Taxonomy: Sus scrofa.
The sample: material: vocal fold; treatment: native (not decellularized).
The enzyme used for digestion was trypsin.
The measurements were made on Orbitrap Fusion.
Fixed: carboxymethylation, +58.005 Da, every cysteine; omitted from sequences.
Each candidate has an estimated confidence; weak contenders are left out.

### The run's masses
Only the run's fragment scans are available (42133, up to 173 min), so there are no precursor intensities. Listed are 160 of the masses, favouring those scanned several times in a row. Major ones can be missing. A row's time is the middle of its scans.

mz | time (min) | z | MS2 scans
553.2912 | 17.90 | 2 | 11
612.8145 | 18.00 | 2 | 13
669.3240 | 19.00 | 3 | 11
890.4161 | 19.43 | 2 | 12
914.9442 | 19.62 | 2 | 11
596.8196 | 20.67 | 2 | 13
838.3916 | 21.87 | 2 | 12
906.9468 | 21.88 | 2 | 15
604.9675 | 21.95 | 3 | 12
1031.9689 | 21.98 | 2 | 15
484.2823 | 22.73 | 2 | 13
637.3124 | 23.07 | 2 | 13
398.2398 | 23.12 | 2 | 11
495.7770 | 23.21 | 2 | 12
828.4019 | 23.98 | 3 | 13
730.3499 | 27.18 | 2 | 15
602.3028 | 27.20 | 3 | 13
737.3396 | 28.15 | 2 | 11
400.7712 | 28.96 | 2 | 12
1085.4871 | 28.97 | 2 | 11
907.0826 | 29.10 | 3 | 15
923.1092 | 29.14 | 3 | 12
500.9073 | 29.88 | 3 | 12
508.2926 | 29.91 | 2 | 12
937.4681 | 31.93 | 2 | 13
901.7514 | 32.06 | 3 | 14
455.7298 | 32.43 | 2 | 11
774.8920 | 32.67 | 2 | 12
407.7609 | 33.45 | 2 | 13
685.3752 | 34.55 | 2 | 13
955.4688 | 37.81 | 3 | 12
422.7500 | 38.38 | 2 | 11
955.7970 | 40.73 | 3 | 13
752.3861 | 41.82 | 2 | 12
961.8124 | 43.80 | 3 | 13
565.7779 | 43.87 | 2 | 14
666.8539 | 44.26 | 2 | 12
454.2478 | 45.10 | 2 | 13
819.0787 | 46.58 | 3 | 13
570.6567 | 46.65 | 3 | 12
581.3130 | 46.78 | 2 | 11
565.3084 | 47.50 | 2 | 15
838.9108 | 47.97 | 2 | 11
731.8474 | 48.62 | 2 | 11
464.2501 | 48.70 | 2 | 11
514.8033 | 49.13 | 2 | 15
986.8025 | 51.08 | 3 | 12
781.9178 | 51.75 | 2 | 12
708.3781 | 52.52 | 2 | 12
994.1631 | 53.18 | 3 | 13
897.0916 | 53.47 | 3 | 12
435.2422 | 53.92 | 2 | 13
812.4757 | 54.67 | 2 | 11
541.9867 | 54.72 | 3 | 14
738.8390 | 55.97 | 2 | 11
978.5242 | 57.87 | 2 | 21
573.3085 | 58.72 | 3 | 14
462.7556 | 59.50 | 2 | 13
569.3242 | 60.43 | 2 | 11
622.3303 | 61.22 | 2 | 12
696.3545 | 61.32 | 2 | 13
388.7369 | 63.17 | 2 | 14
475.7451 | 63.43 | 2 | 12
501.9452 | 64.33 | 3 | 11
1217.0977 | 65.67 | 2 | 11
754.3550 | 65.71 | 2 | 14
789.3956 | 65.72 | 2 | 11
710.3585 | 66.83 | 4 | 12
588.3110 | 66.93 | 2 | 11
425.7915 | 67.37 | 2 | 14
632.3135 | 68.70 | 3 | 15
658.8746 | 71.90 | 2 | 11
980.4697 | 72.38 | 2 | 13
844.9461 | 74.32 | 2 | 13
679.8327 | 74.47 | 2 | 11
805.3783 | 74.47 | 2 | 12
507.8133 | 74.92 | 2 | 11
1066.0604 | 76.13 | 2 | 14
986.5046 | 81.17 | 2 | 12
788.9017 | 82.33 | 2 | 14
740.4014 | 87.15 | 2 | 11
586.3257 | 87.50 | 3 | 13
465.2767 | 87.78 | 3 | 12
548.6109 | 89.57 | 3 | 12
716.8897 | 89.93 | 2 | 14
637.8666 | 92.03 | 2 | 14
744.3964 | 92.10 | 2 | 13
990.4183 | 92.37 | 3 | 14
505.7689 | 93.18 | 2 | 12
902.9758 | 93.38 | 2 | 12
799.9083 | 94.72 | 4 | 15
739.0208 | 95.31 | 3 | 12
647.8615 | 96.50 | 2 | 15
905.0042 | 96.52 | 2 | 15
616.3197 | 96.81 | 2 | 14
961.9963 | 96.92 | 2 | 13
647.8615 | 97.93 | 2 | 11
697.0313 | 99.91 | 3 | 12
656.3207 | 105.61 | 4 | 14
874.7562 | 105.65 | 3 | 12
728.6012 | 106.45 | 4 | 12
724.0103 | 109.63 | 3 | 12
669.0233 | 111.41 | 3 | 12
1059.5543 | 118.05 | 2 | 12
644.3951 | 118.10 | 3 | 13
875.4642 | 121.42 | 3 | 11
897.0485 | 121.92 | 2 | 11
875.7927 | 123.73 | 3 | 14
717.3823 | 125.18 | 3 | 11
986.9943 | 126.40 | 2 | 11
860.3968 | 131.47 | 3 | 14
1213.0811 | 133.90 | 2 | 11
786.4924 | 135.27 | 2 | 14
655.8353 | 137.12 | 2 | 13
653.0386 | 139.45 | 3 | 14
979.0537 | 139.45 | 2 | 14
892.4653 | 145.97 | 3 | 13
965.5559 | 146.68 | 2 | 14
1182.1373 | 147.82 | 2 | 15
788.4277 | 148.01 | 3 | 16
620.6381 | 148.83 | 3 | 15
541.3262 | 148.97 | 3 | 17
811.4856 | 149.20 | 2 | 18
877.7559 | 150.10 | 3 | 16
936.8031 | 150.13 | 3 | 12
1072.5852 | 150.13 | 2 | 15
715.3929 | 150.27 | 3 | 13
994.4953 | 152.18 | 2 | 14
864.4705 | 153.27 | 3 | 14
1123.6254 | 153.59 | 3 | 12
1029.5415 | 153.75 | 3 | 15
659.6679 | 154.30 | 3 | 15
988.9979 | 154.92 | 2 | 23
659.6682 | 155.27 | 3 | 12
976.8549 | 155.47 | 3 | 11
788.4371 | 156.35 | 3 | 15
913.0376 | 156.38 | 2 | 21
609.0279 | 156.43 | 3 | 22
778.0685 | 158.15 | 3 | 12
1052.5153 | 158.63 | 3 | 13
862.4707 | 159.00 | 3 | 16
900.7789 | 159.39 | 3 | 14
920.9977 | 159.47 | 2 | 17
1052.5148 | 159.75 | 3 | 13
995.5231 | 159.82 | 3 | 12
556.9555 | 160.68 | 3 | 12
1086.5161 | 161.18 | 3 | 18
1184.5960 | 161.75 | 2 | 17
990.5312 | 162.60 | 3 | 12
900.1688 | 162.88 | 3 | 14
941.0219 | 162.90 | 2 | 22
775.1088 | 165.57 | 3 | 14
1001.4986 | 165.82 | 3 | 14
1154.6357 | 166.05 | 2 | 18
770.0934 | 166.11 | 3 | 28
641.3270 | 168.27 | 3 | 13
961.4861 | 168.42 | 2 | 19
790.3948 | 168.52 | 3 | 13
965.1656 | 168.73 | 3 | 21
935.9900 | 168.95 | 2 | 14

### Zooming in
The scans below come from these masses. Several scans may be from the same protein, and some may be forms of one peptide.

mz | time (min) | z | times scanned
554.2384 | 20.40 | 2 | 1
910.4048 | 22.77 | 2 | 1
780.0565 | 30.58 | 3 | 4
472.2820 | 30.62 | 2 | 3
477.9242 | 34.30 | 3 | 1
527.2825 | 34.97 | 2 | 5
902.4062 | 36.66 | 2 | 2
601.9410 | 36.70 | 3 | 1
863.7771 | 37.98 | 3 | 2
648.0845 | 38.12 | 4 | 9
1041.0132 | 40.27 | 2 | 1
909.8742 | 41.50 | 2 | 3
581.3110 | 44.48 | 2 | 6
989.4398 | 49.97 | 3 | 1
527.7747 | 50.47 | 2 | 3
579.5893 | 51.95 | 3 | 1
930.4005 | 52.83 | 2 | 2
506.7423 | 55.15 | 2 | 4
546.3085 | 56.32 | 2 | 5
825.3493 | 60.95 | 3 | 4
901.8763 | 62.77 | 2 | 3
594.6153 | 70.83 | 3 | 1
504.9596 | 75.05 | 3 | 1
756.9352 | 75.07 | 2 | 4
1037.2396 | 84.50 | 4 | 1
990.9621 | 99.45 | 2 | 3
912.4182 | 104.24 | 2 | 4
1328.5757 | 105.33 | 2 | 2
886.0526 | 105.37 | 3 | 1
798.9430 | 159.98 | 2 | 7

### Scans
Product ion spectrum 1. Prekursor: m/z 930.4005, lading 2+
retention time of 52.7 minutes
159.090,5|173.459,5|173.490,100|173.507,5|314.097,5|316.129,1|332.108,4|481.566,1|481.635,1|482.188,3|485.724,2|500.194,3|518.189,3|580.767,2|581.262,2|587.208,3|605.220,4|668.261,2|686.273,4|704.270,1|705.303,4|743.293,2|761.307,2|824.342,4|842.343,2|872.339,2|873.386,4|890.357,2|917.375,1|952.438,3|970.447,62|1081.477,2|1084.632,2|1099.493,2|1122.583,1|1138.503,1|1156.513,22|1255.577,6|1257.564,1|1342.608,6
Interpreted peaks: 159.090 [imm(W)]; 314.097 [b3-H2O]; 316.129 [internal-EW]; 332.108 [b3]; 485.724 [y9++]; 518.189 [b4]; 587.208 [b5-H2O]; 605.220 [b5]; 686.273 [b6-H2O]; 705.303 [y6]; 743.293 [b7-H2O]; 761.307 [b7]; 872.339 [b8-H2O]; 873.386 [y8]; 890.357 [b8]; 952.438 [y9-H2O]; 970.447 [y9]; 1081.477 [y10-H2O]; 1099.493 [y10]; 1138.503 [y11-H2O]; 1156.513 [y11]; 1255.577 [y12]; 1342.608 [y13]
Interpretation: DSEWSVGEPPAGEEQDK
Assignment confidence: 99%
Source protein: Myosin-binding protein C, slow-type (MYBPC1, A0A4X1T308)

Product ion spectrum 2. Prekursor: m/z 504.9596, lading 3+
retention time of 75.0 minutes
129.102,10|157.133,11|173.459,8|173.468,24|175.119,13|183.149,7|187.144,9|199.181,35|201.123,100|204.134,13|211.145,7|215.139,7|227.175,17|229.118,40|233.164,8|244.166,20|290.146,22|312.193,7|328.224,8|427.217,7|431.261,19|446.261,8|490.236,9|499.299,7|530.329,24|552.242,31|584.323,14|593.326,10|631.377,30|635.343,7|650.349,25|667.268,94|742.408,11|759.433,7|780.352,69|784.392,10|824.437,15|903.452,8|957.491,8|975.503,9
Interpreted peaks: 129.102 [y1-H2O]; 199.181 [a2]; 204.134 [y2]; 227.175 [b2]; 312.193 [internal-LTP]; 328.224 [b3]; 427.217 [internal-PLTD]; 431.261 [y4]; 530.329 [y5]; 584.323 [y11-H2O++]; 593.326 [y11++]; 631.377 [y6]; 635.343 [y12-NH3++]; 742.408 [y7-NH3]; 759.433 [y7]; 957.491 [y9-H2O]; 975.503 [y9]
Interpretation: ILTPLTDQTVNLGK
Assignment confidence: 99%
Source protein: Myosin-binding protein C, slow-type (MYBPC1, A0A4X1T308)

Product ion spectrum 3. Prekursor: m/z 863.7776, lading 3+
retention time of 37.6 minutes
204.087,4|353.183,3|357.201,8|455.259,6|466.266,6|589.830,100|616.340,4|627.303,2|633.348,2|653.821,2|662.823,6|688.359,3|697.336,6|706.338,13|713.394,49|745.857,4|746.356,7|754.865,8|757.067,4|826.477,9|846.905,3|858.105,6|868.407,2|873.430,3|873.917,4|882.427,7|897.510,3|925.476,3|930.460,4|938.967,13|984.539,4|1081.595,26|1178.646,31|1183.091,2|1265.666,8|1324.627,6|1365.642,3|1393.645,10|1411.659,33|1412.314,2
Interpreted peaks: 353.183 [internal-ASPP]; 357.201 [y7++]; 455.259 [b5]; 466.266 [internal-PPSAL]; 589.830 [y12++]; 616.340 [y6]; 627.303 [b12++]; 633.348 [y13++]; 653.821 [b13-H2O++]; 662.823 [b13++]; 697.336 [b14-H2O++]; 706.338 [b14++]; 713.394 [y7]; 745.857 [b15-H2O++]; 746.356 [b15-NH3++]; 754.865 [b15++]; 826.477 [y8]; 846.905 [b17++]; 858.105 [prec-NH3+++]; 873.430 [b18-H2O++]; 873.917 [b18-NH3++]; 882.427 [b18++]; 897.510 [y9]; 930.460 [b19-NH3++]; 938.967 [b19++]; 984.539 [y10]; 1081.595 [y11]; 1178.646 [y12]; 1265.666 [y13]; 1324.627 [b13]; 1393.645 [b14-H2O]; 1411.659 [b14]
Interpretation: KPGTAPAKDEEEASPPSALPPGLSSR
Assignment confidence: 90%
Source protein: a variant or close relative of Myosin-binding protein C, slow-type (MYBPC1, A0A4X1T308)

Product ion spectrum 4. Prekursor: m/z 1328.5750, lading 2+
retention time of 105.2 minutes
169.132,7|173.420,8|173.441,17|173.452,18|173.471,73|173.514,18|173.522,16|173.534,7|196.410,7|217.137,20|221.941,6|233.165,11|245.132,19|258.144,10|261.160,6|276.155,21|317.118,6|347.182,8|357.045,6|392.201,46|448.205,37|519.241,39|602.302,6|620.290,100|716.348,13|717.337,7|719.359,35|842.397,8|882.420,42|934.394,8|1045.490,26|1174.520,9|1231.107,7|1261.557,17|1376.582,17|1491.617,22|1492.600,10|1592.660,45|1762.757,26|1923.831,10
Interpreted peaks: 217.137 [a2]; 233.165 [internal-FI-CO]; 245.132 [b2]; 258.144 [y2-H2O]; 261.160 [internal-FI]; 276.155 [y2]; 392.201 [b3]; 448.205 [y4]; 519.241 [y5]; 602.302 [b5-NH3]; 620.290 [y6]; 716.348 [b6-NH3]; 719.359 [y7]; 882.420 [y8]; 1045.490 [y9]; 1174.520 [y10]; 1261.557 [y11]; 1376.582 [y12]; 1491.617 [y13]; 1592.660 [y14]; 1762.757 [y16]
Interpretation: IMFINNCGLTDDSEYYVTAGDEK
Assignment confidence: 99%
Source protein: Myosin-binding protein C, slow-type (MYBPC1, A0A4X1T308)

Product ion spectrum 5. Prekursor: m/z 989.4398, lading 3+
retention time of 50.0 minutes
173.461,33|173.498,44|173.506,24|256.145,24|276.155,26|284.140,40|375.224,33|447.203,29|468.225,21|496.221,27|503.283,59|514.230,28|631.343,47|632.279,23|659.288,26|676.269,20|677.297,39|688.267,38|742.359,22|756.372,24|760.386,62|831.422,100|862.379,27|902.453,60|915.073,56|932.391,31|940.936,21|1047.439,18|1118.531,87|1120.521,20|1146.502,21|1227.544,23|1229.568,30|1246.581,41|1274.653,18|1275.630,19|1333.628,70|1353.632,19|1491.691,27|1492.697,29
Interpreted peaks: 256.145 [internal-PW-CO]; 276.155 [y2]; 284.140 [internal-PW]; 375.224 [y3]; 447.203 [internal-PWY]; 496.221 [b4-H2O]; 503.283 [y5]; 514.230 [b4]; 631.343 [y6]; 632.279 [internal-PWYGQ]; 659.288 [b5-H2O]; 677.297 [b5]; 760.386 [y7]; 831.422 [y8]; 862.379 [b7]; 902.453 [y9]; 1047.439 [b9]; 1118.531 [y11]; 1229.568 [y12-NH3]; 1246.581 [y12]; 1333.628 [y13]; 1491.691 [y15]; 1492.697 [y15 iso1]
Interpretation: ETPWYGQGQDQGQGTSQESAAEQGAVEK
Assignment confidence: 99%
Source protein: Synaptophysin like 2 (SYPL2, A0A4X1TF57)

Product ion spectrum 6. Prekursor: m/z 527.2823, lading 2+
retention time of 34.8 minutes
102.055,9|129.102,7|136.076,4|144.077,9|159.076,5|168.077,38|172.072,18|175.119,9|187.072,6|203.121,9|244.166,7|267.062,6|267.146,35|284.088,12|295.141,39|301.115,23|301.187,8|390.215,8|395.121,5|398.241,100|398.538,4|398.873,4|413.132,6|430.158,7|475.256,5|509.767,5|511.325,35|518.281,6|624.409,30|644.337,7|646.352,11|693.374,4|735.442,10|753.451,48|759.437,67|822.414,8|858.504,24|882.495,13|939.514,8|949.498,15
Interpreted peaks: 102.055 [imm(E)]; 129.102 [y1-H2O]; 144.077 [a2]; 159.076 [internal-GE-CO]; 172.072 [b2]; 187.072 [internal-GE]; 244.166 [y2]; 284.088 [b3-NH3]; 301.115 [b3]; 301.187 [y3]; 398.241 [y4]; 413.132 [b4-NH3]; 430.158 [b4]; 511.325 [y5]; 518.281 [prec-H2O++]; 624.409 [y6]; 735.442 [y7-H2O]; 753.451 [y7]; 882.495 [y8]; 939.514 [y9]
Interpretation: NGEEIIPGPK
Assignment confidence: 99%
Source protein: Myosin-binding protein C, slow-type (MYBPC1, A0A4X1T308)

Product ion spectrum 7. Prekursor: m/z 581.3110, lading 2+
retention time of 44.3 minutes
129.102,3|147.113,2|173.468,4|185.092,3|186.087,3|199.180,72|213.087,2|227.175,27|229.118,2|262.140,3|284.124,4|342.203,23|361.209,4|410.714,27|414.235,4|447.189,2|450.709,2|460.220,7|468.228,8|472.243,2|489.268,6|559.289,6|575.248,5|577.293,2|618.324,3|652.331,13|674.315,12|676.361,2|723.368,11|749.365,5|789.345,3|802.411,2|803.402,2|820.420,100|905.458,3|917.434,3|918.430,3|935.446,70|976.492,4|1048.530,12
Interpreted peaks: 129.102 [y1-H2O]; 147.113 [y1]; 185.092 [internal-DP-CO]; 199.180 [a2]; 213.087 [internal-DP]; 227.175 [b2]; 229.118 [internal-LD]; 262.140 [y2]; 284.124 [internal-DPA]; 342.203 [b3]; 361.209 [y3]; 410.714 [y7++]; 447.189 [internal-DPAY]; 460.220 [internal-PAYQ]; 468.228 [y8++]; 472.243 [y4-NH3]; 489.268 [y4]; 559.289 [internal-PAYQV]; 652.331 [y5]; 674.315 [internal-PAYQVD]; 723.368 [y6]; 802.411 [y7-H2O]; 820.420 [y7]; 917.434 [y8-H2O]; 918.430 [y8-NH3]; 935.446 [y8]; 1048.530 [y9]
Interpretation: ILDPAYQVDK
Assignment confidence: 99%
Source protein: Myosin-binding protein C, slow-type (MYBPC1, A0A4X1T308)

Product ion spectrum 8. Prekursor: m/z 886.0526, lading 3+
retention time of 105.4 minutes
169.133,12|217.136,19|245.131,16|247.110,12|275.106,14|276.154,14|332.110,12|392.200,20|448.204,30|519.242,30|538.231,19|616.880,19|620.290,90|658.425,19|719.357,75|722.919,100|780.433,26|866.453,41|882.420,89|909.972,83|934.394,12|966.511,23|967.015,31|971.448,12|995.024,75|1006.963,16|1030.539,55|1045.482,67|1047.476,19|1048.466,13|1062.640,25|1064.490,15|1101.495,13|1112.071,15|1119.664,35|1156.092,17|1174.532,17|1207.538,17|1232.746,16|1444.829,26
The same neutral mass as scan 4, in a different charge state and at about the same time. Recurring here: scan 4's y2, y4, y5, y6, y7, y8, y9 and y10.
Interpreted peaks: 217.136 [a2]; 245.131 [b2]; 276.154 [y2]; 332.110 [internal-TDD]; 392.200 [b3]; 448.204 [y4]; 519.242 [y5]; 620.290 [y6]; 719.357 [y7]; 882.420 [y8]; 1045.482 [y9]; 1064.490 [b9]; 1174.532 [y10]
Interpretation: IMFINNCGLTDDSEYYVTAGDEK
Assignment confidence: 99%
Source protein: Myosin-binding protein C, slow-type (MYBPC1, A0A4X1T308)
Another precursor seems to contribute: ISFSYAGLSGDDPDLGPAHVVTVIAR, 3+, precursor 886.46. Ions: 658.425 [y6]; 1062.640 [y10]; 1119.664 [y11]; 1232.746 [y12]; 1444.829 [y14]

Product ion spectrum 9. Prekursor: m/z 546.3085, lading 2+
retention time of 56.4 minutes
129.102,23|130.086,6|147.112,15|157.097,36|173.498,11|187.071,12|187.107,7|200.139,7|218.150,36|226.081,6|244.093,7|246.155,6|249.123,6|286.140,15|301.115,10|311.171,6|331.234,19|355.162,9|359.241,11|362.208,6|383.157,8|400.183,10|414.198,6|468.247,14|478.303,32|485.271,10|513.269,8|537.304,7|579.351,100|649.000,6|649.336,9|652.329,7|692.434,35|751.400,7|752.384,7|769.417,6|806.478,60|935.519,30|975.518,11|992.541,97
Interpreted peaks: 129.102 [a2]; 130.086 [y1-NH3]; 147.112 [y1]; 157.097 [b2]; 187.071 [internal-GE]; 200.139 [y2-H2O]; 218.150 [y2]; 226.081 [internal-EN-H2O]; 244.093 [internal-EN]; 249.123 [internal-TF]; 286.140 [b3]; 301.115 [internal-GEN]; 331.234 [y3]; 362.208 [internal-ITF]; 383.157 [b4-NH3]; 400.183 [b4]; 414.198 [internal-GENI]; 478.303 [y4]; 485.271 [a5]; 513.269 [b5]; 537.304 [prec-H2O++]; 579.351 [y5]; 692.434 [y6]; 806.478 [y7]; 935.519 [y8]; 975.518 [y9-NH3]; 992.541 [y9]
Interpretation: VGENITFIAK
Assignment confidence: 99%
Source protein: Myosin-binding protein C, slow-type (MYBPC1, A0A4X1T308)

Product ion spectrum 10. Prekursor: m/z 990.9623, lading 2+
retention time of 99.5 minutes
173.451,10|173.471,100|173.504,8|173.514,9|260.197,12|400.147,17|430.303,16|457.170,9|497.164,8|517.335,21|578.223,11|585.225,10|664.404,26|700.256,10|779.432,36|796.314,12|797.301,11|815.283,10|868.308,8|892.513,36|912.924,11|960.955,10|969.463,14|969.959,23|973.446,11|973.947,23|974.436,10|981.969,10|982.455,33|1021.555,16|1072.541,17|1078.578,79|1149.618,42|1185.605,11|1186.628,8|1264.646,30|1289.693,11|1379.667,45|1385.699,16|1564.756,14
Interpreted peaks: 260.197 [y2]; 430.303 [y4]; 517.335 [y5]; 585.225 [b6-NH3]; 664.404 [y6]; 700.256 [b7-NH3]; 779.432 [y7]; 796.314 [b16-NH3++]; 815.283 [b8-NH3]; 892.513 [y8]; 982.455 [prec-NH3++]; 1021.555 [y9]; 1078.578 [y10]; 1149.618 [y11]; 1264.646 [y12]; 1379.667 [y13]
Interpretation: RSGDGQ[+0.9840]DDAGELDFSGLLK
Assignment confidence: 90%
Source protein: Myosin-binding protein C, slow-type (MYBPC1, A0A4X1T308)

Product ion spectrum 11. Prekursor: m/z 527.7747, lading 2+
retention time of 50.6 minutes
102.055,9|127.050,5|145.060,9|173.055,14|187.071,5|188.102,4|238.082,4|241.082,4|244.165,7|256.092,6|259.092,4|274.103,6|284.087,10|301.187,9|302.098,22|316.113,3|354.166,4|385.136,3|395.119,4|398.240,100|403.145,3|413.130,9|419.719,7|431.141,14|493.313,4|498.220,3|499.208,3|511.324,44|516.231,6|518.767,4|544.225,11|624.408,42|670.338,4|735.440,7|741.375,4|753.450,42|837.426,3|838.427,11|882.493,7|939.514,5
Relative to scan 6, the neutral mass is about 0.98 Da heavier. The peaks in common include scan 6's y2, y3, y4, y5, y6, y7, y8 and y9. Moved by the same mass: scan 6's b2 to 173.055, b3 to 302.098, b4 to 431.141.
Interpreted peaks: 102.055 [imm(E)]; 145.060 [a2]; 173.055 [b2]; 187.071 [internal-GE]; 241.082 [internal-EE-H2O]; 244.165 [y2]; 259.092 [internal-EE]; 274.103 [a3]; 284.087 [b3-H2O]; 301.187 [y3]; 302.098 [b3]; 316.113 [internal-GEE]; 398.240 [y4]; 403.145 [a4]; 413.130 [b4-H2O]; 431.141 [b4]; 511.324 [y5]; 516.231 [a5]; 518.767 [prec-H2O++]; 544.225 [b5]; 624.408 [y6]; 735.440 [y7-H2O]; 753.450 [y7]; 882.493 [y8]; 939.514 [y9]
Interpretation: N[+0.9840]GEEIIPGPK
Assignment confidence: 99%
Source protein: Myosin-binding protein C, slow-type (MYBPC1, A0A4X1T308)

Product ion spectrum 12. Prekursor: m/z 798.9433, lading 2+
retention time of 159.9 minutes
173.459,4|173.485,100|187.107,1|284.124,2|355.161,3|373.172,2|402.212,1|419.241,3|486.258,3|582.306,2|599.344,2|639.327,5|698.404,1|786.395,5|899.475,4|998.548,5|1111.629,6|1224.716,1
Interpreted peaks: 187.107 [a2]; 284.124 [b3-H2O]; 355.161 [b4-H2O]; 373.172 [b4]; 402.212 [y3-NH3]; 419.241 [y3]; 486.258 [b5]; 582.306 [y4]; 599.344 [b6]; 639.327 [y5]; 698.404 [b7]; 786.395 [y6]; 899.475 [y7]; 998.548 [y8]; 1111.629 [y9]; 1224.716 [y10]
Interpretation: DVSAIIVLFGYPFR
Assignment confidence: 99%
Source protein: Synaptophysin like 2 (SYPL2, A0A4X1TF57)

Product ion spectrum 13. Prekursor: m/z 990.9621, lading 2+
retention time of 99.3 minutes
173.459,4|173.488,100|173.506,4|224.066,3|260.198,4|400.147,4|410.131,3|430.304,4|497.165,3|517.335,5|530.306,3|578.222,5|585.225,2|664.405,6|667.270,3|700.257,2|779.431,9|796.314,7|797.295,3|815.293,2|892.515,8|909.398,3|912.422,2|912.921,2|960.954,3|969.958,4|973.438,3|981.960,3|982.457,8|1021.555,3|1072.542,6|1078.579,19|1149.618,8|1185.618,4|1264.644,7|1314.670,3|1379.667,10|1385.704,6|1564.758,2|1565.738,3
The same precursor as scan 10 and at about the same time. A modification may sit on another residue here, which would move the fragments between the two sites. Shared peaks include scan 10's y6, y7, y8, y9, y10, y11, y12 and y13.
Interpreted peaks: 260.198 [y2]; 400.147 [b4-NH3]; 430.304 [y4]; 517.335 [y5]; 585.225 [b6-NH3]; 664.405 [y6]; 700.257 [b7-NH3]; 779.431 [y7]; 796.314 [b16-NH3++]; 892.515 [y8]; 909.398 [b18-NH3++]; 912.422 [y18++]; 912.921 [y18++ iso1]; 981.960 [prec-H2O++]; 982.457 [prec-NH3++]; 1021.555 [y9]; 1078.579 [y10]; 1149.618 [y11]; 1264.644 [y12]; 1379.667 [y13]; 1564.758 [y15]
Interpretation: R[+0.9840]SGDGQDDAGELDFSGLLK
Assignment confidence: 99%
Source protein: Myosin-binding protein C, slow-type (MYBPC1, A0A4X1T308)

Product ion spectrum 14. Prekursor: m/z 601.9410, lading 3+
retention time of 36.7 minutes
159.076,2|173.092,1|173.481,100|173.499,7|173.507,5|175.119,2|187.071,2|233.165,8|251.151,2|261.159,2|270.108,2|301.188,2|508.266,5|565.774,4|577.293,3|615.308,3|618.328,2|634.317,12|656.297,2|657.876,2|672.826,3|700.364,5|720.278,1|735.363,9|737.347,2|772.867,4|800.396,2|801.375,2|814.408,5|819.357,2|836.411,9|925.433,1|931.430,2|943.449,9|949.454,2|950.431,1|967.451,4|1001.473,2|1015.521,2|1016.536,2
Interpreted peaks: 159.076 [a2]; 187.071 [b2]; 270.108 [b3-H2O]; 577.293 [y6]; 634.317 [y7]; 720.278 [b7-H2O]; 735.363 [y8]; 819.357 [b8-H2O]; 836.411 [y9]; 950.431 [y10-NH3]; 967.451 [y10]
Interpretation: ADTAEYSVMTTGGQSSAK
Assignment confidence: 90%
Source protein: Myosin-binding protein C, slow-type (MYBPC1, A0A4X1T308)

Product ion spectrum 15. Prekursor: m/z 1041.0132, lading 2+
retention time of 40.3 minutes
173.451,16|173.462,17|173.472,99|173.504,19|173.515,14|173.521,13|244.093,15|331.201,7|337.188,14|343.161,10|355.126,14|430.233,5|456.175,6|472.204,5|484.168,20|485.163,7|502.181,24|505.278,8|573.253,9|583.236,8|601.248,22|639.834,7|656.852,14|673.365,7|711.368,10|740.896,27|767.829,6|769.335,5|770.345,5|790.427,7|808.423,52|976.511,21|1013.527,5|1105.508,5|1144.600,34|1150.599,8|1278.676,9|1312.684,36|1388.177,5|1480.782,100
Interpreted peaks: 244.093 [internal-EN]; 331.201 [y3]; 337.188 [internal-PAPA]; 343.161 [internal-NEV]; 355.126 [b3-H2O]; 472.204 [internal-ENEV]; 484.168 [b4-H2O]; 502.181 [b4]; 505.278 [internal-PAPAPA]; 573.253 [a5]; 583.236 [b5-H2O]; 601.248 [b5]; 656.852 [y14++]; 711.368 [y7]; 740.896 [y16++]; 769.335 [b7]; 790.427 [y17++]; 808.423 [y8]; 976.511 [y10]; 1105.508 [b11]; 1144.600 [y12]; 1312.684 [y14]; 1480.782 [y16]
Interpretation: EENEVPAPAPAPAPPPGEPSK
Assignment confidence: 90%
Source protein: Myosin-binding protein C, slow-type (MYBPC1, A0A4X1T308)

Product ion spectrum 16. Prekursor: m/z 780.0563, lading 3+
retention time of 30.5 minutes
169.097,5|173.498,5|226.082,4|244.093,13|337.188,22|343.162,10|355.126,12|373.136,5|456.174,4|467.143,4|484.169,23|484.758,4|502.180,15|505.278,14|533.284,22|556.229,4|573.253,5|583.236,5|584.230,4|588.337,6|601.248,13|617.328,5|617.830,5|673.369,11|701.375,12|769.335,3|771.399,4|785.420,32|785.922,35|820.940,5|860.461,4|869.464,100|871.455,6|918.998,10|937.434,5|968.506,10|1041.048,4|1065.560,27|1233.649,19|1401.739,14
Relative to scan 15, the neutral mass is about 257.14 Da heavier. The peaks in common include that scan's b4, b5 and b7. Shifted by that mass: scan 15's y3 to 588.337 (y5 here), y7 to 968.506 (y9 here), y8 to 1065.560 (y10 here), y10 to 1233.649 (y12 here), y12 to 1401.739 (y14 here).
Interpreted peaks: 169.097 [internal-PA]; 226.082 [internal-EN-H2O]; 244.093 [internal-EN]; 337.188 [internal-PAPA]; 343.162 [internal-NEV]; 355.126 [b3-H2O]; 373.136 [b3]; 484.169 [b4-H2O]; 484.758 [y9++]; 502.180 [b4]; 505.278 [internal-PAPAPA]; 533.284 [y10++]; 573.253 [a5]; 583.236 [b5-H2O]; 588.337 [y5]; 601.248 [b5]; 617.328 [y12++]; 617.830 [y12++ iso1]; 701.375 [y14++]; 769.335 [b7]; 785.420 [y16++]; 785.922 [y16++ iso1]; 820.940 [y17++]; 860.461 [y18-H2O++]; 869.464 [y18++]; 871.455 [y8]; 918.998 [y19++]; 937.434 [b9]; 968.506 [y9]; 1065.560 [y10]; 1233.649 [y12]; 1401.739 [y14]
Interpretation: EENEVPAPAPAPAPPPGEPSKEK
Assignment confidence: 95%
Source protein: Myosin-binding protein C, slow-type (MYBPC1, A0A4X1T308)

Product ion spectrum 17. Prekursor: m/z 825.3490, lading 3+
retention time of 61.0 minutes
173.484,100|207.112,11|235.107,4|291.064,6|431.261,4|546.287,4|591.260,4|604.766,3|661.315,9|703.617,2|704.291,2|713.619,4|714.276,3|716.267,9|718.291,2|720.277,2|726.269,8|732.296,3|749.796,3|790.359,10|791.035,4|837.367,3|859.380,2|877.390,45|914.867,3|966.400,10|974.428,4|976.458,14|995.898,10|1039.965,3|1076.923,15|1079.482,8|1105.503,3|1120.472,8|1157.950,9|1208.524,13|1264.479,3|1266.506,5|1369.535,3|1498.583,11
Interpreted peaks: 207.112 [a2]; 235.107 [b2]; 291.064 [internal-EC]; 431.261 [y4]; 546.287 [y5]; 604.766 [b10++]; 661.315 [y6]; 720.277 [b6-H2O]; 749.796 [b12++]; 790.359 [y7]; 859.380 [y8-H2O]; 877.390 [y8]; 966.400 [b8]; 976.458 [y9]; 1039.965 [y18++]; 1079.482 [b9]; 1105.503 [y10]; 1120.472 [y19++]; 1208.524 [b10]; 1266.506 [y11]; 1369.535 [b11]; 1498.583 [b12]
Interpretation: AYCGERVELECEVSEDDANVK
Assignment confidence: 99%
Source protein: Myosin-binding protein C, slow-type (MYBPC1, A0A4X1T308)

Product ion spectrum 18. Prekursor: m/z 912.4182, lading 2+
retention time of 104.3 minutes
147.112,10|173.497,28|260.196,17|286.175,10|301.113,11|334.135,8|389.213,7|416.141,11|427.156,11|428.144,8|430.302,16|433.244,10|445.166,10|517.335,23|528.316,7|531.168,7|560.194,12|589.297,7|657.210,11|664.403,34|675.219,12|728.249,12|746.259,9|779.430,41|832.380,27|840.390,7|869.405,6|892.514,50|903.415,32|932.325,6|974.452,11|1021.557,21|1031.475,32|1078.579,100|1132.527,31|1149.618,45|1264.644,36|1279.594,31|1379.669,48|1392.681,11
Relative to scan 13, this peptide measures about 157.09 Da lighter. The peaks in common include that scan's y6, y7, y8, y9, y10, y11, y12 and y13.
Interpreted peaks: 147.112 [y1]; 260.196 [y2]; 301.113 [internal-DGQ]; 416.141 [internal-DGQD]; 427.156 [b5-H2O]; 428.144 [b5-NH3]; 430.302 [y4]; 445.166 [b5]; 517.335 [y5]; 560.194 [b6]; 657.210 [b7-H2O]; 664.403 [y6]; 675.219 [b7]; 728.249 [b8-H2O]; 746.259 [b8]; 779.430 [y7]; 840.390 [y16++]; 892.514 [y8]; 903.415 [prec-H2O++]; 932.325 [b10]; 1021.557 [y9]; 1078.579 [y10]; 1149.618 [y11]; 1264.644 [y12]; 1379.669 [y13]
Interpretation: SGDGQDDAGELDFSGLLK
Assignment confidence: 99%
Source protein: Myosin-binding protein C, slow-type (MYBPC1, A0A4X1T308)
Another precursor seems to contribute: TLAFLFTGAAGADAEAGGGK, 2+, precursor 912.96. Ions: 286.175 [b3]; 389.213 [y5]; 433.244 [b4]; 589.297 [y7]; 832.380 [y10]; 974.452 [y12]; 1031.475 [y13]; 1132.527 [y14]; 1279.594 [y15]; 1392.681 [y16]

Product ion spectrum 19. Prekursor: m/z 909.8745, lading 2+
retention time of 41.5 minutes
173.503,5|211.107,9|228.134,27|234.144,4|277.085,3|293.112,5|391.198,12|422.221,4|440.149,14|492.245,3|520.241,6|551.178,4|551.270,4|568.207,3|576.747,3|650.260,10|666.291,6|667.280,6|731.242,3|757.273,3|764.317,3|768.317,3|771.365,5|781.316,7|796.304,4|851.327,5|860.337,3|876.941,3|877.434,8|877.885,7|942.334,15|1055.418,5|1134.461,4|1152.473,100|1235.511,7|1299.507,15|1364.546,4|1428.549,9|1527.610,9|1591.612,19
Interpreted peaks: 211.107 [b2-NH3]; 228.134 [b2]; 234.144 [y2]; 277.085 [internal-EM[+15.9949]]; 293.112 [internal-YE]; 391.198 [b3]; 422.221 [y4]; 440.149 [internal-YEM[+15.9949]]; 492.245 [a4]; 520.241 [b4]; 551.270 [y5]; 568.207 [internal-QYEM[+15.9949]]; 576.747 [y10++]; 650.260 [y11++]; 666.291 [y6]; 667.280 [b5]; 764.317 [b6]; 781.316 [y7]; 796.304 [y13++]; 851.327 [y14-H2O++]; 860.337 [y14++]; 942.334 [y8]; 1055.418 [y9]; 1134.461 [y10-H2O]; 1152.473 [y10]; 1235.511 [y11-CH4SO]; 1299.507 [y11]; 1364.546 [y12-CH4SO]; 1428.549 [y12]; 1527.610 [y13-CH4SO]; 1591.612 [y13]
Interpretation: VQYEM[+15.9949]PLCDDESTSK
Assignment confidence: 99%
Source protein: Synaptophysin like 2 (SYPL2, A0A4X1TF57)

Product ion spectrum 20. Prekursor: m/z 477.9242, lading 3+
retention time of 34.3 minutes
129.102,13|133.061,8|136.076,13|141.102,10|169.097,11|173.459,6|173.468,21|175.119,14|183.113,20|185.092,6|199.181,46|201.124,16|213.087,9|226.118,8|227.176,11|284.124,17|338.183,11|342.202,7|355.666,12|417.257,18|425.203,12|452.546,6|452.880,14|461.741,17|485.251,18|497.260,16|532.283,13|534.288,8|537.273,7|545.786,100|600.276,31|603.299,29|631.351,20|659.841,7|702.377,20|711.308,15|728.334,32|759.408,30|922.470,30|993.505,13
Against scan 7, the neutral mass is about 270.14 Da heavier. Recurring here: that scan's b2 and b3. Moved by the same mass: that scan's y1 to 417.257 (y4 here), y2 to 532.283 (y5 here), y3 to 631.351 (y6 here), y4 to 759.408 (y7 here), y5 to 922.470 (y8 here).
Interpreted peaks: 136.076 [imm(Y)]; 141.102 [internal-PA-CO]; 169.097 [internal-PA]; 175.119 [y1]; 185.092 [internal-DP-CO]; 199.181 [a2]; 213.087 [internal-DP]; 227.176 [b2]; 284.124 [internal-DPA]; 342.202 [b3]; 417.257 [y4]; 461.741 [y8++]; 497.260 [y9++]; 532.283 [y5]; 537.273 [y10-NH3++]; 545.786 [y10++]; 603.299 [y11++]; 631.351 [y6]; 659.841 [y12++]; 759.408 [y7]; 922.470 [y8]; 993.505 [y9]
Interpretation: ILDPAYQVDKGGR
Assignment confidence: 99%
Source protein: Myosin-binding protein C, slow-type (MYBPC1, A0A4X1T308)

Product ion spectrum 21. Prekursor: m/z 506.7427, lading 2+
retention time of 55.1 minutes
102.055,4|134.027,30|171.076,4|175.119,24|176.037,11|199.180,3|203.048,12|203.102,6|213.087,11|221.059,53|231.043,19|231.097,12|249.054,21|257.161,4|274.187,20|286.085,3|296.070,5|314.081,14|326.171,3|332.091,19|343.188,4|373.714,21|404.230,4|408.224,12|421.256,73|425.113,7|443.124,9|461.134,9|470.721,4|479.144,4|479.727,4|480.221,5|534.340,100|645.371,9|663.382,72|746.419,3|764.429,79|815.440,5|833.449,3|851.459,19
Interpreted peaks: 102.055 [imm(E)]; 134.027 [a1]; 175.119 [y1]; 203.102 [internal-TE-CO]; 213.087 [internal-TE-H2O]; 221.059 [a2]; 231.043 [b2-H2O]; 231.097 [internal-TE]; 249.054 [b2]; 257.161 [y2-NH3]; 274.187 [y2]; 332.091 [b3-H2O]; 373.714 [y6-H2O++]; 404.230 [y3-NH3]; 421.256 [y3]; 461.134 [b4-H2O]; 479.144 [b4]; 534.340 [y4]; 645.371 [y5-H2O]; 663.382 [y5]; 746.419 [y6-H2O]; 764.429 [y6]; 833.449 [y7-H2O]; 851.459 [y7]
Interpretation: CSTELFVR
Assignment confidence: 99%
Source protein: Myosin-binding protein C, slow-type (MYBPC1, A0A4X1T308)

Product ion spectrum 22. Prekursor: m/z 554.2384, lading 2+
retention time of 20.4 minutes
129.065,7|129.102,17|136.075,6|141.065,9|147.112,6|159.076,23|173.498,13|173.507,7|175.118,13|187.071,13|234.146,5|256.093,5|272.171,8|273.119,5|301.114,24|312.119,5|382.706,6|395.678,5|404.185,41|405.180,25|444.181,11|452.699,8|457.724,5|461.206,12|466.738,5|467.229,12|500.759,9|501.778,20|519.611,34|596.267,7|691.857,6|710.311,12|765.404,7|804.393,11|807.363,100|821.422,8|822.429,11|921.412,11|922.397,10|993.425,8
Interpreted peaks: 136.075 [imm(Y)]; 159.076 [a2]; 175.118 [y1]; 187.071 [b2]; 273.119 [a3]; 301.114 [b3]; 404.185 [y6++]; 461.206 [y7++]; 467.229 [y3]; 596.267 [y4]; 710.311 [y5]; 807.363 [y6]; 921.412 [y7]
Interpretation: N[+0.9840]ANPNEYER
Assignment confidence: 90%
Source protein: Myosin-binding protein C, slow-type (MYBPC1, A0A4X1T308)

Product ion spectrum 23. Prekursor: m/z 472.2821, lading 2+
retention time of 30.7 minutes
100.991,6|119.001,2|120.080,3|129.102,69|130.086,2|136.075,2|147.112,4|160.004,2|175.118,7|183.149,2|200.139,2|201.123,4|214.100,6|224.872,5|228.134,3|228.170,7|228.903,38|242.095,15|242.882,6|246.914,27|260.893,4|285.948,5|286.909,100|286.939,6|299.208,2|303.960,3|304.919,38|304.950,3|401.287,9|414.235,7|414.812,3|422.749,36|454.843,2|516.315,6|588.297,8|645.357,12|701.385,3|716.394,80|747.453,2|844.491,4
Interpreted peaks: 175.118 [y1]; 228.170 [b2]; 299.208 [b3]; 401.287 [y3]; 414.235 [y7-NH3++]; 422.749 [y7++]; 516.315 [y4]; 645.357 [y5]; 716.394 [y6]; 844.491 [y7]
Interpretation: VKAEDLLR
Assignment confidence: 99%
Source protein: Myosin-binding protein C, slow-type (MYBPC1, A0A4X1T308)

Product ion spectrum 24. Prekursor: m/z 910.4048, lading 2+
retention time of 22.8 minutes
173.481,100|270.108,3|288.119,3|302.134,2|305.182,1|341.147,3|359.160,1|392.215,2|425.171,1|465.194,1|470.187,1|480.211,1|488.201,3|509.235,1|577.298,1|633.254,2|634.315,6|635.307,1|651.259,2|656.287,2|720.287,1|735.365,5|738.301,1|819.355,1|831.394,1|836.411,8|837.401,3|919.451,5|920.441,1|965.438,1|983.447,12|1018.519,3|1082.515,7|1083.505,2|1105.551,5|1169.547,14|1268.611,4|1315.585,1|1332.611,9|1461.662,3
Against scan 14, the neutral mass is about 15.99 Da heavier. The peaks in common include that scan's y6, y7, y8 and y9. Shifted by that mass: that scan's y10 to 983.447.
Interpreted peaks: 270.108 [b3-H2O]; 288.119 [b3]; 302.134 [internal-TAE]; 305.182 [y3]; 341.147 [b4-H2O]; 359.160 [b4]; 392.215 [y4]; 470.187 [b5-H2O]; 488.201 [b5]; 577.298 [y6]; 633.254 [b6-H2O]; 634.315 [y7]; 651.259 [b6]; 720.287 [b7-H2O]; 735.365 [y8]; 738.301 [b7]; 819.355 [b8-H2O]; 836.411 [y9]; 919.451 [y10-CH4SO]; 965.438 [y10-H2O]; 983.447 [y10]; 1018.519 [y11-CH4SO]; 1082.515 [y11]; 1105.551 [y12-CH4SO]; 1169.547 [y12]; 1268.611 [y13-CH4SO]; 1315.585 [y13-NH3]; 1332.611 [y13]; 1461.662 [y14]
Interpretation: ADTAEYSVM[+15.9949]TTGGQSSAK
Assignment confidence: 99%
Source protein: Myosin-binding protein C, slow-type (MYBPC1, A0A4X1T308)

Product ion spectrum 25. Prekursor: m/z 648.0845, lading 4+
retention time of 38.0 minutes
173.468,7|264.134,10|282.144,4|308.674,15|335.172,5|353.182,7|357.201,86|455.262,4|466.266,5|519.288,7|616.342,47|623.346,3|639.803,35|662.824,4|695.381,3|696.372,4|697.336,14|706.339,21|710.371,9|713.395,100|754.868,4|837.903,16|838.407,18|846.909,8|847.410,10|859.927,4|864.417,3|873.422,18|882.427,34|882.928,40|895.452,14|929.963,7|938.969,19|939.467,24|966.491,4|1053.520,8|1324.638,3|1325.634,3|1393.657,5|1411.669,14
The same neutral mass as scan 3, in a different charge state and at about the same time. Recurring here: that scan's b14++, b15++, b17++, b18++, b19++, y6, y7 and y7++.
Interpreted peaks: 264.134 [internal-SPP-H2O]; 282.144 [internal-SPP]; 308.674 [y6++]; 353.182 [internal-ASPP]; 357.201 [y7++]; 455.262 [b5]; 466.266 [internal-PPSAL]; 519.288 [y5]; 616.342 [y6]; 623.346 [b7]; 662.824 [b13++]; 695.381 [y7-H2O]; 696.372 [y7-NH3]; 697.336 [b14-H2O++]; 706.339 [b14++]; 713.395 [y7]; 754.868 [b15++]; 837.903 [b17-H2O++]; 838.407 [b17-H2O++ iso1]; 846.909 [b17++]; 847.410 [b17++ iso1]; 873.422 [b18-H2O++]; 882.427 [b18++]; 882.928 [b18++ iso1]; 929.963 [b19-H2O++]; 938.969 [b19++]; 939.467 [b19++ iso1]; 1324.638 [b13]; 1325.634 [b13 iso1]; 1393.657 [b14-H2O]; 1411.669 [b14]
Interpretation: KPGTAPAKDEEEASPPSALPPGLSSR
Assignment confidence: 90%
Source protein: a variant or close relative of Myosin-binding protein C, slow-type (MYBPC1, A0A4X1T308)

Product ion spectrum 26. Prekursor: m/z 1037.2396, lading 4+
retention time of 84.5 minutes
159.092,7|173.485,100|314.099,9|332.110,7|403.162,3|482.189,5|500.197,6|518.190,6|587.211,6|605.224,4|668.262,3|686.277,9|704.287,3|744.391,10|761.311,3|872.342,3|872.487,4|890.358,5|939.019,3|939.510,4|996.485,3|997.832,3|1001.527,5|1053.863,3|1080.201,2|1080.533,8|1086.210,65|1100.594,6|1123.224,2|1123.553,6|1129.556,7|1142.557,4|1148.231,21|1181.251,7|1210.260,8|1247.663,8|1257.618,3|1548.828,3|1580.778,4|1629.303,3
Interpreted peaks: 159.092 [imm(W)]; 314.099 [b3-H2O]; 332.110 [b3]; 403.162 [internal-SEW]; 518.190 [b4]; 587.211 [b5-H2O]; 605.224 [b5]; 686.277 [b6-H2O]; 704.287 [b6]; 744.391 [y7]; 761.311 [b7]; 872.342 [b8-H2O]; 872.487 [y8]; 890.358 [b8]; 939.019 [y17++]; 997.832 [y27+++]; 1001.527 [y9]; 1053.863 [y29+++]; 1080.533 [y20-NH3++]; 1086.210 [y30+++]; 1100.594 [y10]; 1148.231 [y32+++]; 1181.251 [y33+++]; 1210.260 [y34+++]; 1247.663 [y11]; 1548.828 [y14]
Interpretation: DSEWSVGEPPAGEEQDKQNAN[+0.9840]SQLSTLFVEKPQSGEVK
Assignment confidence: 40%
Other possibilities: DSEWSVGEPPAGEEQDKQN[+0.9840]ANSQLSTLFVEKPQSGEVK [35%]
Too few site-determining ions to place the modification firmly.
Source protein: Myosin-binding protein C, slow-type (MYBPC1, A0A4X1T308), if the peptide is right

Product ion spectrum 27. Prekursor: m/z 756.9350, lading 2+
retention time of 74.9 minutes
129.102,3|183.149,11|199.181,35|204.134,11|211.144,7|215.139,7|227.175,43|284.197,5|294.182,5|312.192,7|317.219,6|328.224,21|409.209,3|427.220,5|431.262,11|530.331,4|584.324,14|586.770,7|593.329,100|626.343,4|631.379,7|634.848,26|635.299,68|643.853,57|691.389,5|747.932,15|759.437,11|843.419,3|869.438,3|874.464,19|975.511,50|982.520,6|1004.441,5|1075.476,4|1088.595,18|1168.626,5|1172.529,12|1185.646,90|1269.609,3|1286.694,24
The same neutral mass as scan 2, at another charge and at about the same time. Recurring here: scan 2's b3, y2, y4, y5, y6, y7, y9 and y11++.
Interpreted peaks: 129.102 [y1-H2O]; 183.149 [internal-PL-CO]; 199.181 [a2]; 204.134 [y2]; 211.144 [internal-PL]; 215.139 [internal-LT]; 227.175 [b2]; 294.182 [internal-LTP-H2O]; 312.192 [internal-LTP]; 317.219 [y3]; 328.224 [b3]; 427.220 [internal-PLTD]; 431.262 [y4]; 530.331 [y5]; 584.324 [y11-H2O++]; 593.329 [y11++]; 631.379 [y6]; 634.848 [y12-H2O++]; 643.853 [y12++]; 691.389 [y13-H2O++]; 747.932 [prec-H2O++]; 759.437 [y7]; 874.464 [y8]; 975.511 [y9]; 1088.595 [y10]; 1168.626 [y11-NH3]; 1185.646 [y11]; 1286.694 [y12]
Interpretation: ILTPLTDQTVNLGK
Assignment confidence: 99%
Source protein: Myosin-binding protein C, slow-type (MYBPC1, A0A4X1T308)
Another precursor seems to contribute: EDPPACYATVFDK, 2+, precursor 757.33. Ions: 409.209 [y3]; 1004.441 [y8]; 1075.476 [y9]; 1172.529 [y10]

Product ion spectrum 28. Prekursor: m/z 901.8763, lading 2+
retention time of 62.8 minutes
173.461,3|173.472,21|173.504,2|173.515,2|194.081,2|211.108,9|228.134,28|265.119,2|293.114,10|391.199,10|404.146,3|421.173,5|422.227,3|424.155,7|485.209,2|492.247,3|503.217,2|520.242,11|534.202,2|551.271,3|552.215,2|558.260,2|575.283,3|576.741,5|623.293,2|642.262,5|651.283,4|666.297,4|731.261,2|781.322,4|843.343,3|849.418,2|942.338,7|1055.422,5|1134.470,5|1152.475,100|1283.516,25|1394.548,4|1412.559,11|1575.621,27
Against scan 19, the neutral mass is about 16.00 Da lighter. Recurring here: scan 19's y4, y5, y6, y7, y8, y9, y10 and y10++. Moved by the same mass, divided by the ion's charge: that scan's b5 to 651.283, y11 to 1283.516, y11++ to 642.262, y12 to 1412.559, y13 to 1575.621.
Interpreted peaks: 211.108 [b2-NH3]; 228.134 [b2]; 265.119 [internal-YE-CO]; 293.114 [internal-YE]; 391.199 [b3]; 421.173 [internal-QYE]; 422.227 [y4]; 424.155 [internal-YEM]; 492.247 [a4]; 503.217 [b4-NH3]; 520.242 [b4]; 551.271 [y5]; 552.215 [internal-QYEM]; 576.741 [y10++]; 642.262 [y11++]; 651.283 [b5]; 666.297 [y6]; 731.261 [internal-PLCDDE]; 781.322 [y7]; 843.343 [y14-H2O++]; 942.338 [y8]; 1055.422 [y9]; 1134.470 [y10-H2O]; 1152.475 [y10]; 1283.516 [y11]; 1394.548 [y12-H2O]; 1412.559 [y12]; 1575.621 [y13]
Interpretation: VQYEMPLCDDESTSK
Assignment confidence: 99%
Source protein: Synaptophysin like 2 (SYPL2, A0A4X1TF57)

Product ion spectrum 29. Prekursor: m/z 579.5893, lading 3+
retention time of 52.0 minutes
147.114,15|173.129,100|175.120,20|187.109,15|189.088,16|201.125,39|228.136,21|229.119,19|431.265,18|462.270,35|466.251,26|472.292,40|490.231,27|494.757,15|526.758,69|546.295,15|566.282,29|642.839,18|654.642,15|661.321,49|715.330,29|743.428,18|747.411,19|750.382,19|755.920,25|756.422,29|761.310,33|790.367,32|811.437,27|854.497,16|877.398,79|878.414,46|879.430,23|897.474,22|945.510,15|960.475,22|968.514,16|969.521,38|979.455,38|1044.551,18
Against scan 17, this peptide measures about 737.28 Da lighter. Recurring here: that scan's y4, y5, y6, y7 and y8. Moved by the same mass: that scan's b8 to 229.119 (b2 here), b12 to 761.310 (b6 here).
Interpreted peaks: 147.114 [y1]; 201.125 [a2]; 229.119 [b2]; 431.265 [y4]; 546.295 [y5]; 661.321 [y6]; 761.310 [b6]; 790.367 [y7]; 877.398 [y8]
Interpretation: VELECEVSEDDANVK
Assignment confidence: 99%
Source protein: Myosin-binding protein C, slow-type (MYBPC1, A0A4X1T308)

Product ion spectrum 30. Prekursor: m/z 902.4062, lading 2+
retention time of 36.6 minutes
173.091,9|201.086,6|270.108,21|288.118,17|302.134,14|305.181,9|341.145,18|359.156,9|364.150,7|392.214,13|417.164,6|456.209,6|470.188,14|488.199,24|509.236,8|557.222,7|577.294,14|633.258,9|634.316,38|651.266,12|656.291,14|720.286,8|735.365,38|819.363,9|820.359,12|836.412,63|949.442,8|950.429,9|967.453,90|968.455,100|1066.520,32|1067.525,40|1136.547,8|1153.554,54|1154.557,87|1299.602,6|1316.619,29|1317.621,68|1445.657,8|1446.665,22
Same neutral mass as scan 14, in a different charge state and at about the same time. Shared peaks include scan 14's y6, y7, y8, y9 and y10.
Interpreted peaks: 173.091 [internal-TA]; 201.086 [internal-AE]; 270.108 [b3-H2O]; 288.118 [b3]; 302.134 [internal-TAE]; 305.181 [y3]; 341.145 [b4-H2O]; 359.156 [b4]; 364.150 [internal-AEY]; 392.214 [y4]; 417.164 [internal-DTAE]; 470.188 [b5-H2O]; 488.199 [b5]; 577.294 [y6]; 633.258 [b6-H2O]; 634.316 [y7]; 651.266 [b6]; 720.286 [b7-H2O]; 735.365 [y8]; 836.412 [y9]; 949.442 [y10-H2O]; 950.429 [y10-NH3]; 967.453 [y10]; 968.455 [y10 iso1]; 1066.520 [y11]; 1067.525 [y11 iso1]; 1153.554 [y12]; 1316.619 [y13]; 1445.657 [y14]
Interpretation: ADTAEYSVMTTGGQSSAK
Assignment confidence: 99%
Source protein: Myosin-binding protein C, slow-type (MYBPC1, A0A4X1T308)

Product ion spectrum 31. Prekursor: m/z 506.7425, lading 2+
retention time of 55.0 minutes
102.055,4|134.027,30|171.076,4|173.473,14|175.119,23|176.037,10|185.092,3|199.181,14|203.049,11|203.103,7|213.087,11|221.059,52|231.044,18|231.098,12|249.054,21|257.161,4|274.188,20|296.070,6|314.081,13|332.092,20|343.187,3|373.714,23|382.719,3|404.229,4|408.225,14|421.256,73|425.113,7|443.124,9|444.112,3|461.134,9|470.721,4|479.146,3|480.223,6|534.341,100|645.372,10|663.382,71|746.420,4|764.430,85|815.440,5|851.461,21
The same precursor as scan 21 and at about the same time. The peaks in common include that scan's b4, y1, y2, y3, y4, y5, y6 and y7.
Interpreted peaks: 102.055 [imm(E)]; 134.027 [a1]; 175.119 [y1]; 203.103 [internal-TE-CO]; 213.087 [internal-TE-H2O]; 221.059 [a2]; 231.044 [b2-H2O]; 231.098 [internal-TE]; 249.054 [b2]; 257.161 [y2-NH3]; 274.188 [y2]; 332.092 [b3-H2O]; 373.714 [y6-H2O++]; 382.719 [y6++]; 404.229 [y3-NH3]; 421.256 [y3]; 461.134 [b4-H2O]; 479.146 [b4]; 534.341 [y4]; 645.372 [y5-H2O]; 663.382 [y5]; 746.420 [y6-H2O]; 764.430 [y6]; 851.461 [y7]
Interpretation: CSTELFVR
Assignment confidence: 99%
Source protein: Myosin-binding protein C, slow-type (MYBPC1, A0A4X1T308)

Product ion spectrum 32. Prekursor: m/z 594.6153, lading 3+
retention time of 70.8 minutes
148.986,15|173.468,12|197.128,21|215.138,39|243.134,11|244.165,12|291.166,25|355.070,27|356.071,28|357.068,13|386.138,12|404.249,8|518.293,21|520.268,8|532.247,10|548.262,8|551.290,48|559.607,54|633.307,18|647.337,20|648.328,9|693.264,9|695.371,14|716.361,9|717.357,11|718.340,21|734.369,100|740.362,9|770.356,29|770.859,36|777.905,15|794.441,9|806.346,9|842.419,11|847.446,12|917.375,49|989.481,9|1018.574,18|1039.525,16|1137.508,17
Interpreted peaks: 215.138 [a2]; 243.134 [b2]; 291.166 [y3]; 386.138 [b3-H2O]; 404.249 [y4]; 518.293 [y5]; 532.247 [internal-LKCE]; 633.307 [y11++]; 647.337 [y6]; 716.361 [y7-H2O]; 734.369 [y7]; 770.356 [y13++]; 770.859 [y13++ iso1]; 806.346 [b6]; 847.446 [y8]; 917.375 [b7-H2O]; 1137.508 [y10]
Interpretation: EICLKCEISENISGK
Assignment confidence: 99%
Source protein: Myosin-binding protein C, slow-type (MYBPC1, A0A4X1T308)

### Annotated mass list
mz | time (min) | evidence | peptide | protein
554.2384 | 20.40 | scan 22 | N[+0.9840]ANPNEYER | MYBPC1
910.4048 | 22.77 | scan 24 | ADTAEYSVM[+15.9949]TTGGQSSAK | MYBPC1
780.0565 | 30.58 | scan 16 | EENEVPAPAPAPAPPPGEPSKEK | MYBPC1
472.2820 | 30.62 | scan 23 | VKAEDLLR | MYBPC1
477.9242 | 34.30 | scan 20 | ILDPAYQVDKGGR | MYBPC1
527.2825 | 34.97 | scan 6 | NGEEIIPGPK | MYBPC1
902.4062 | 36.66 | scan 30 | ADTAEYSVMTTGGQSSAK | MYBPC1
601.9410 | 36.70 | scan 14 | ADTAEYSVMTTGGQSSAK | MYBPC1
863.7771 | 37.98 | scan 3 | KPGTAPAKDEEEASPPSALPPGLSSR | a variant or close relative of MYBPC1
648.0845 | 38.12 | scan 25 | KPGTAPAKDEEEASPPSALPPGLSSR | a variant or close relative of MYBPC1
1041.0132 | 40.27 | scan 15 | EENEVPAPAPAPAPPPGEPSK | MYBPC1
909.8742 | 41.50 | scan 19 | VQYEM[+15.9949]PLCDDESTSK | SYPL2
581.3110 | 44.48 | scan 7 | ILDPAYQVDK | MYBPC1
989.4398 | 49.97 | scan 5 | ETPWYGQGQDQGQGTSQESAAEQGAVEK | SYPL2
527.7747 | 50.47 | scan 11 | N[+0.9840]GEEIIPGPK | MYBPC1
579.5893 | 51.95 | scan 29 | VELECEVSEDDANVK | MYBPC1
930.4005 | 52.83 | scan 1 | DSEWSVGEPPAGEEQDK | MYBPC1
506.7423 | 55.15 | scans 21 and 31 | CSTELFVR | MYBPC1
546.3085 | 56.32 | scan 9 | VGENITFIAK | MYBPC1
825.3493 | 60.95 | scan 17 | AYCGERVELECEVSEDDANVK | MYBPC1
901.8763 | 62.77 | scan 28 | VQYEMPLCDDESTSK | SYPL2
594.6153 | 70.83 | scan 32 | EICLKCEISENISGK | MYBPC1
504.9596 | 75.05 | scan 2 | ILTPLTDQTVNLGK | MYBPC1
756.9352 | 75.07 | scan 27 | ILTPLTDQTVNLGK | MYBPC1
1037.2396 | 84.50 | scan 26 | DSEWSVGEPPAGEEQDKQNAN[+0.9840]SQLSTLFVEKPQSGEVK (only a guess) | MYBPC1, if the peptide is right
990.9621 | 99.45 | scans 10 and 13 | R[+0.9840]SGDGQDDAGELDFSGLLK | MYBPC1
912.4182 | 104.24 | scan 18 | SGDGQDDAGELDFSGLLK | MYBPC1
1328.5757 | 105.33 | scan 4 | IMFINNCGLTDDSEYYVTAGDEK | MYBPC1
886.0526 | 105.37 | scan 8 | IMFINNCGLTDDSEYYVTAGDEK | MYBPC1
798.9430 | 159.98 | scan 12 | DVSAIIVLFGYPFR | SYPL2

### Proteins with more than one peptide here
- Scans 1, 2, 3, 4, 6, 7, 8, 9, 10, 11, 13, 14, 15, 16, 17, 18, 20, 21, 22, 23, 24, 25, 27, 29, 30, 31 and 32: 19 peptides of Myosin-binding protein C, slow-type (MYBPC1, A0A4X1T308) or of its close relatives. Scan 26 may belong here too.
- Scans 5, 12, 19 and 28: 3 peptides of Synaptophysin like 2 (SYPL2, A0A4X1TF57). These scans cover residues 72-85, 89-103 and 236-263 of its 278 residues.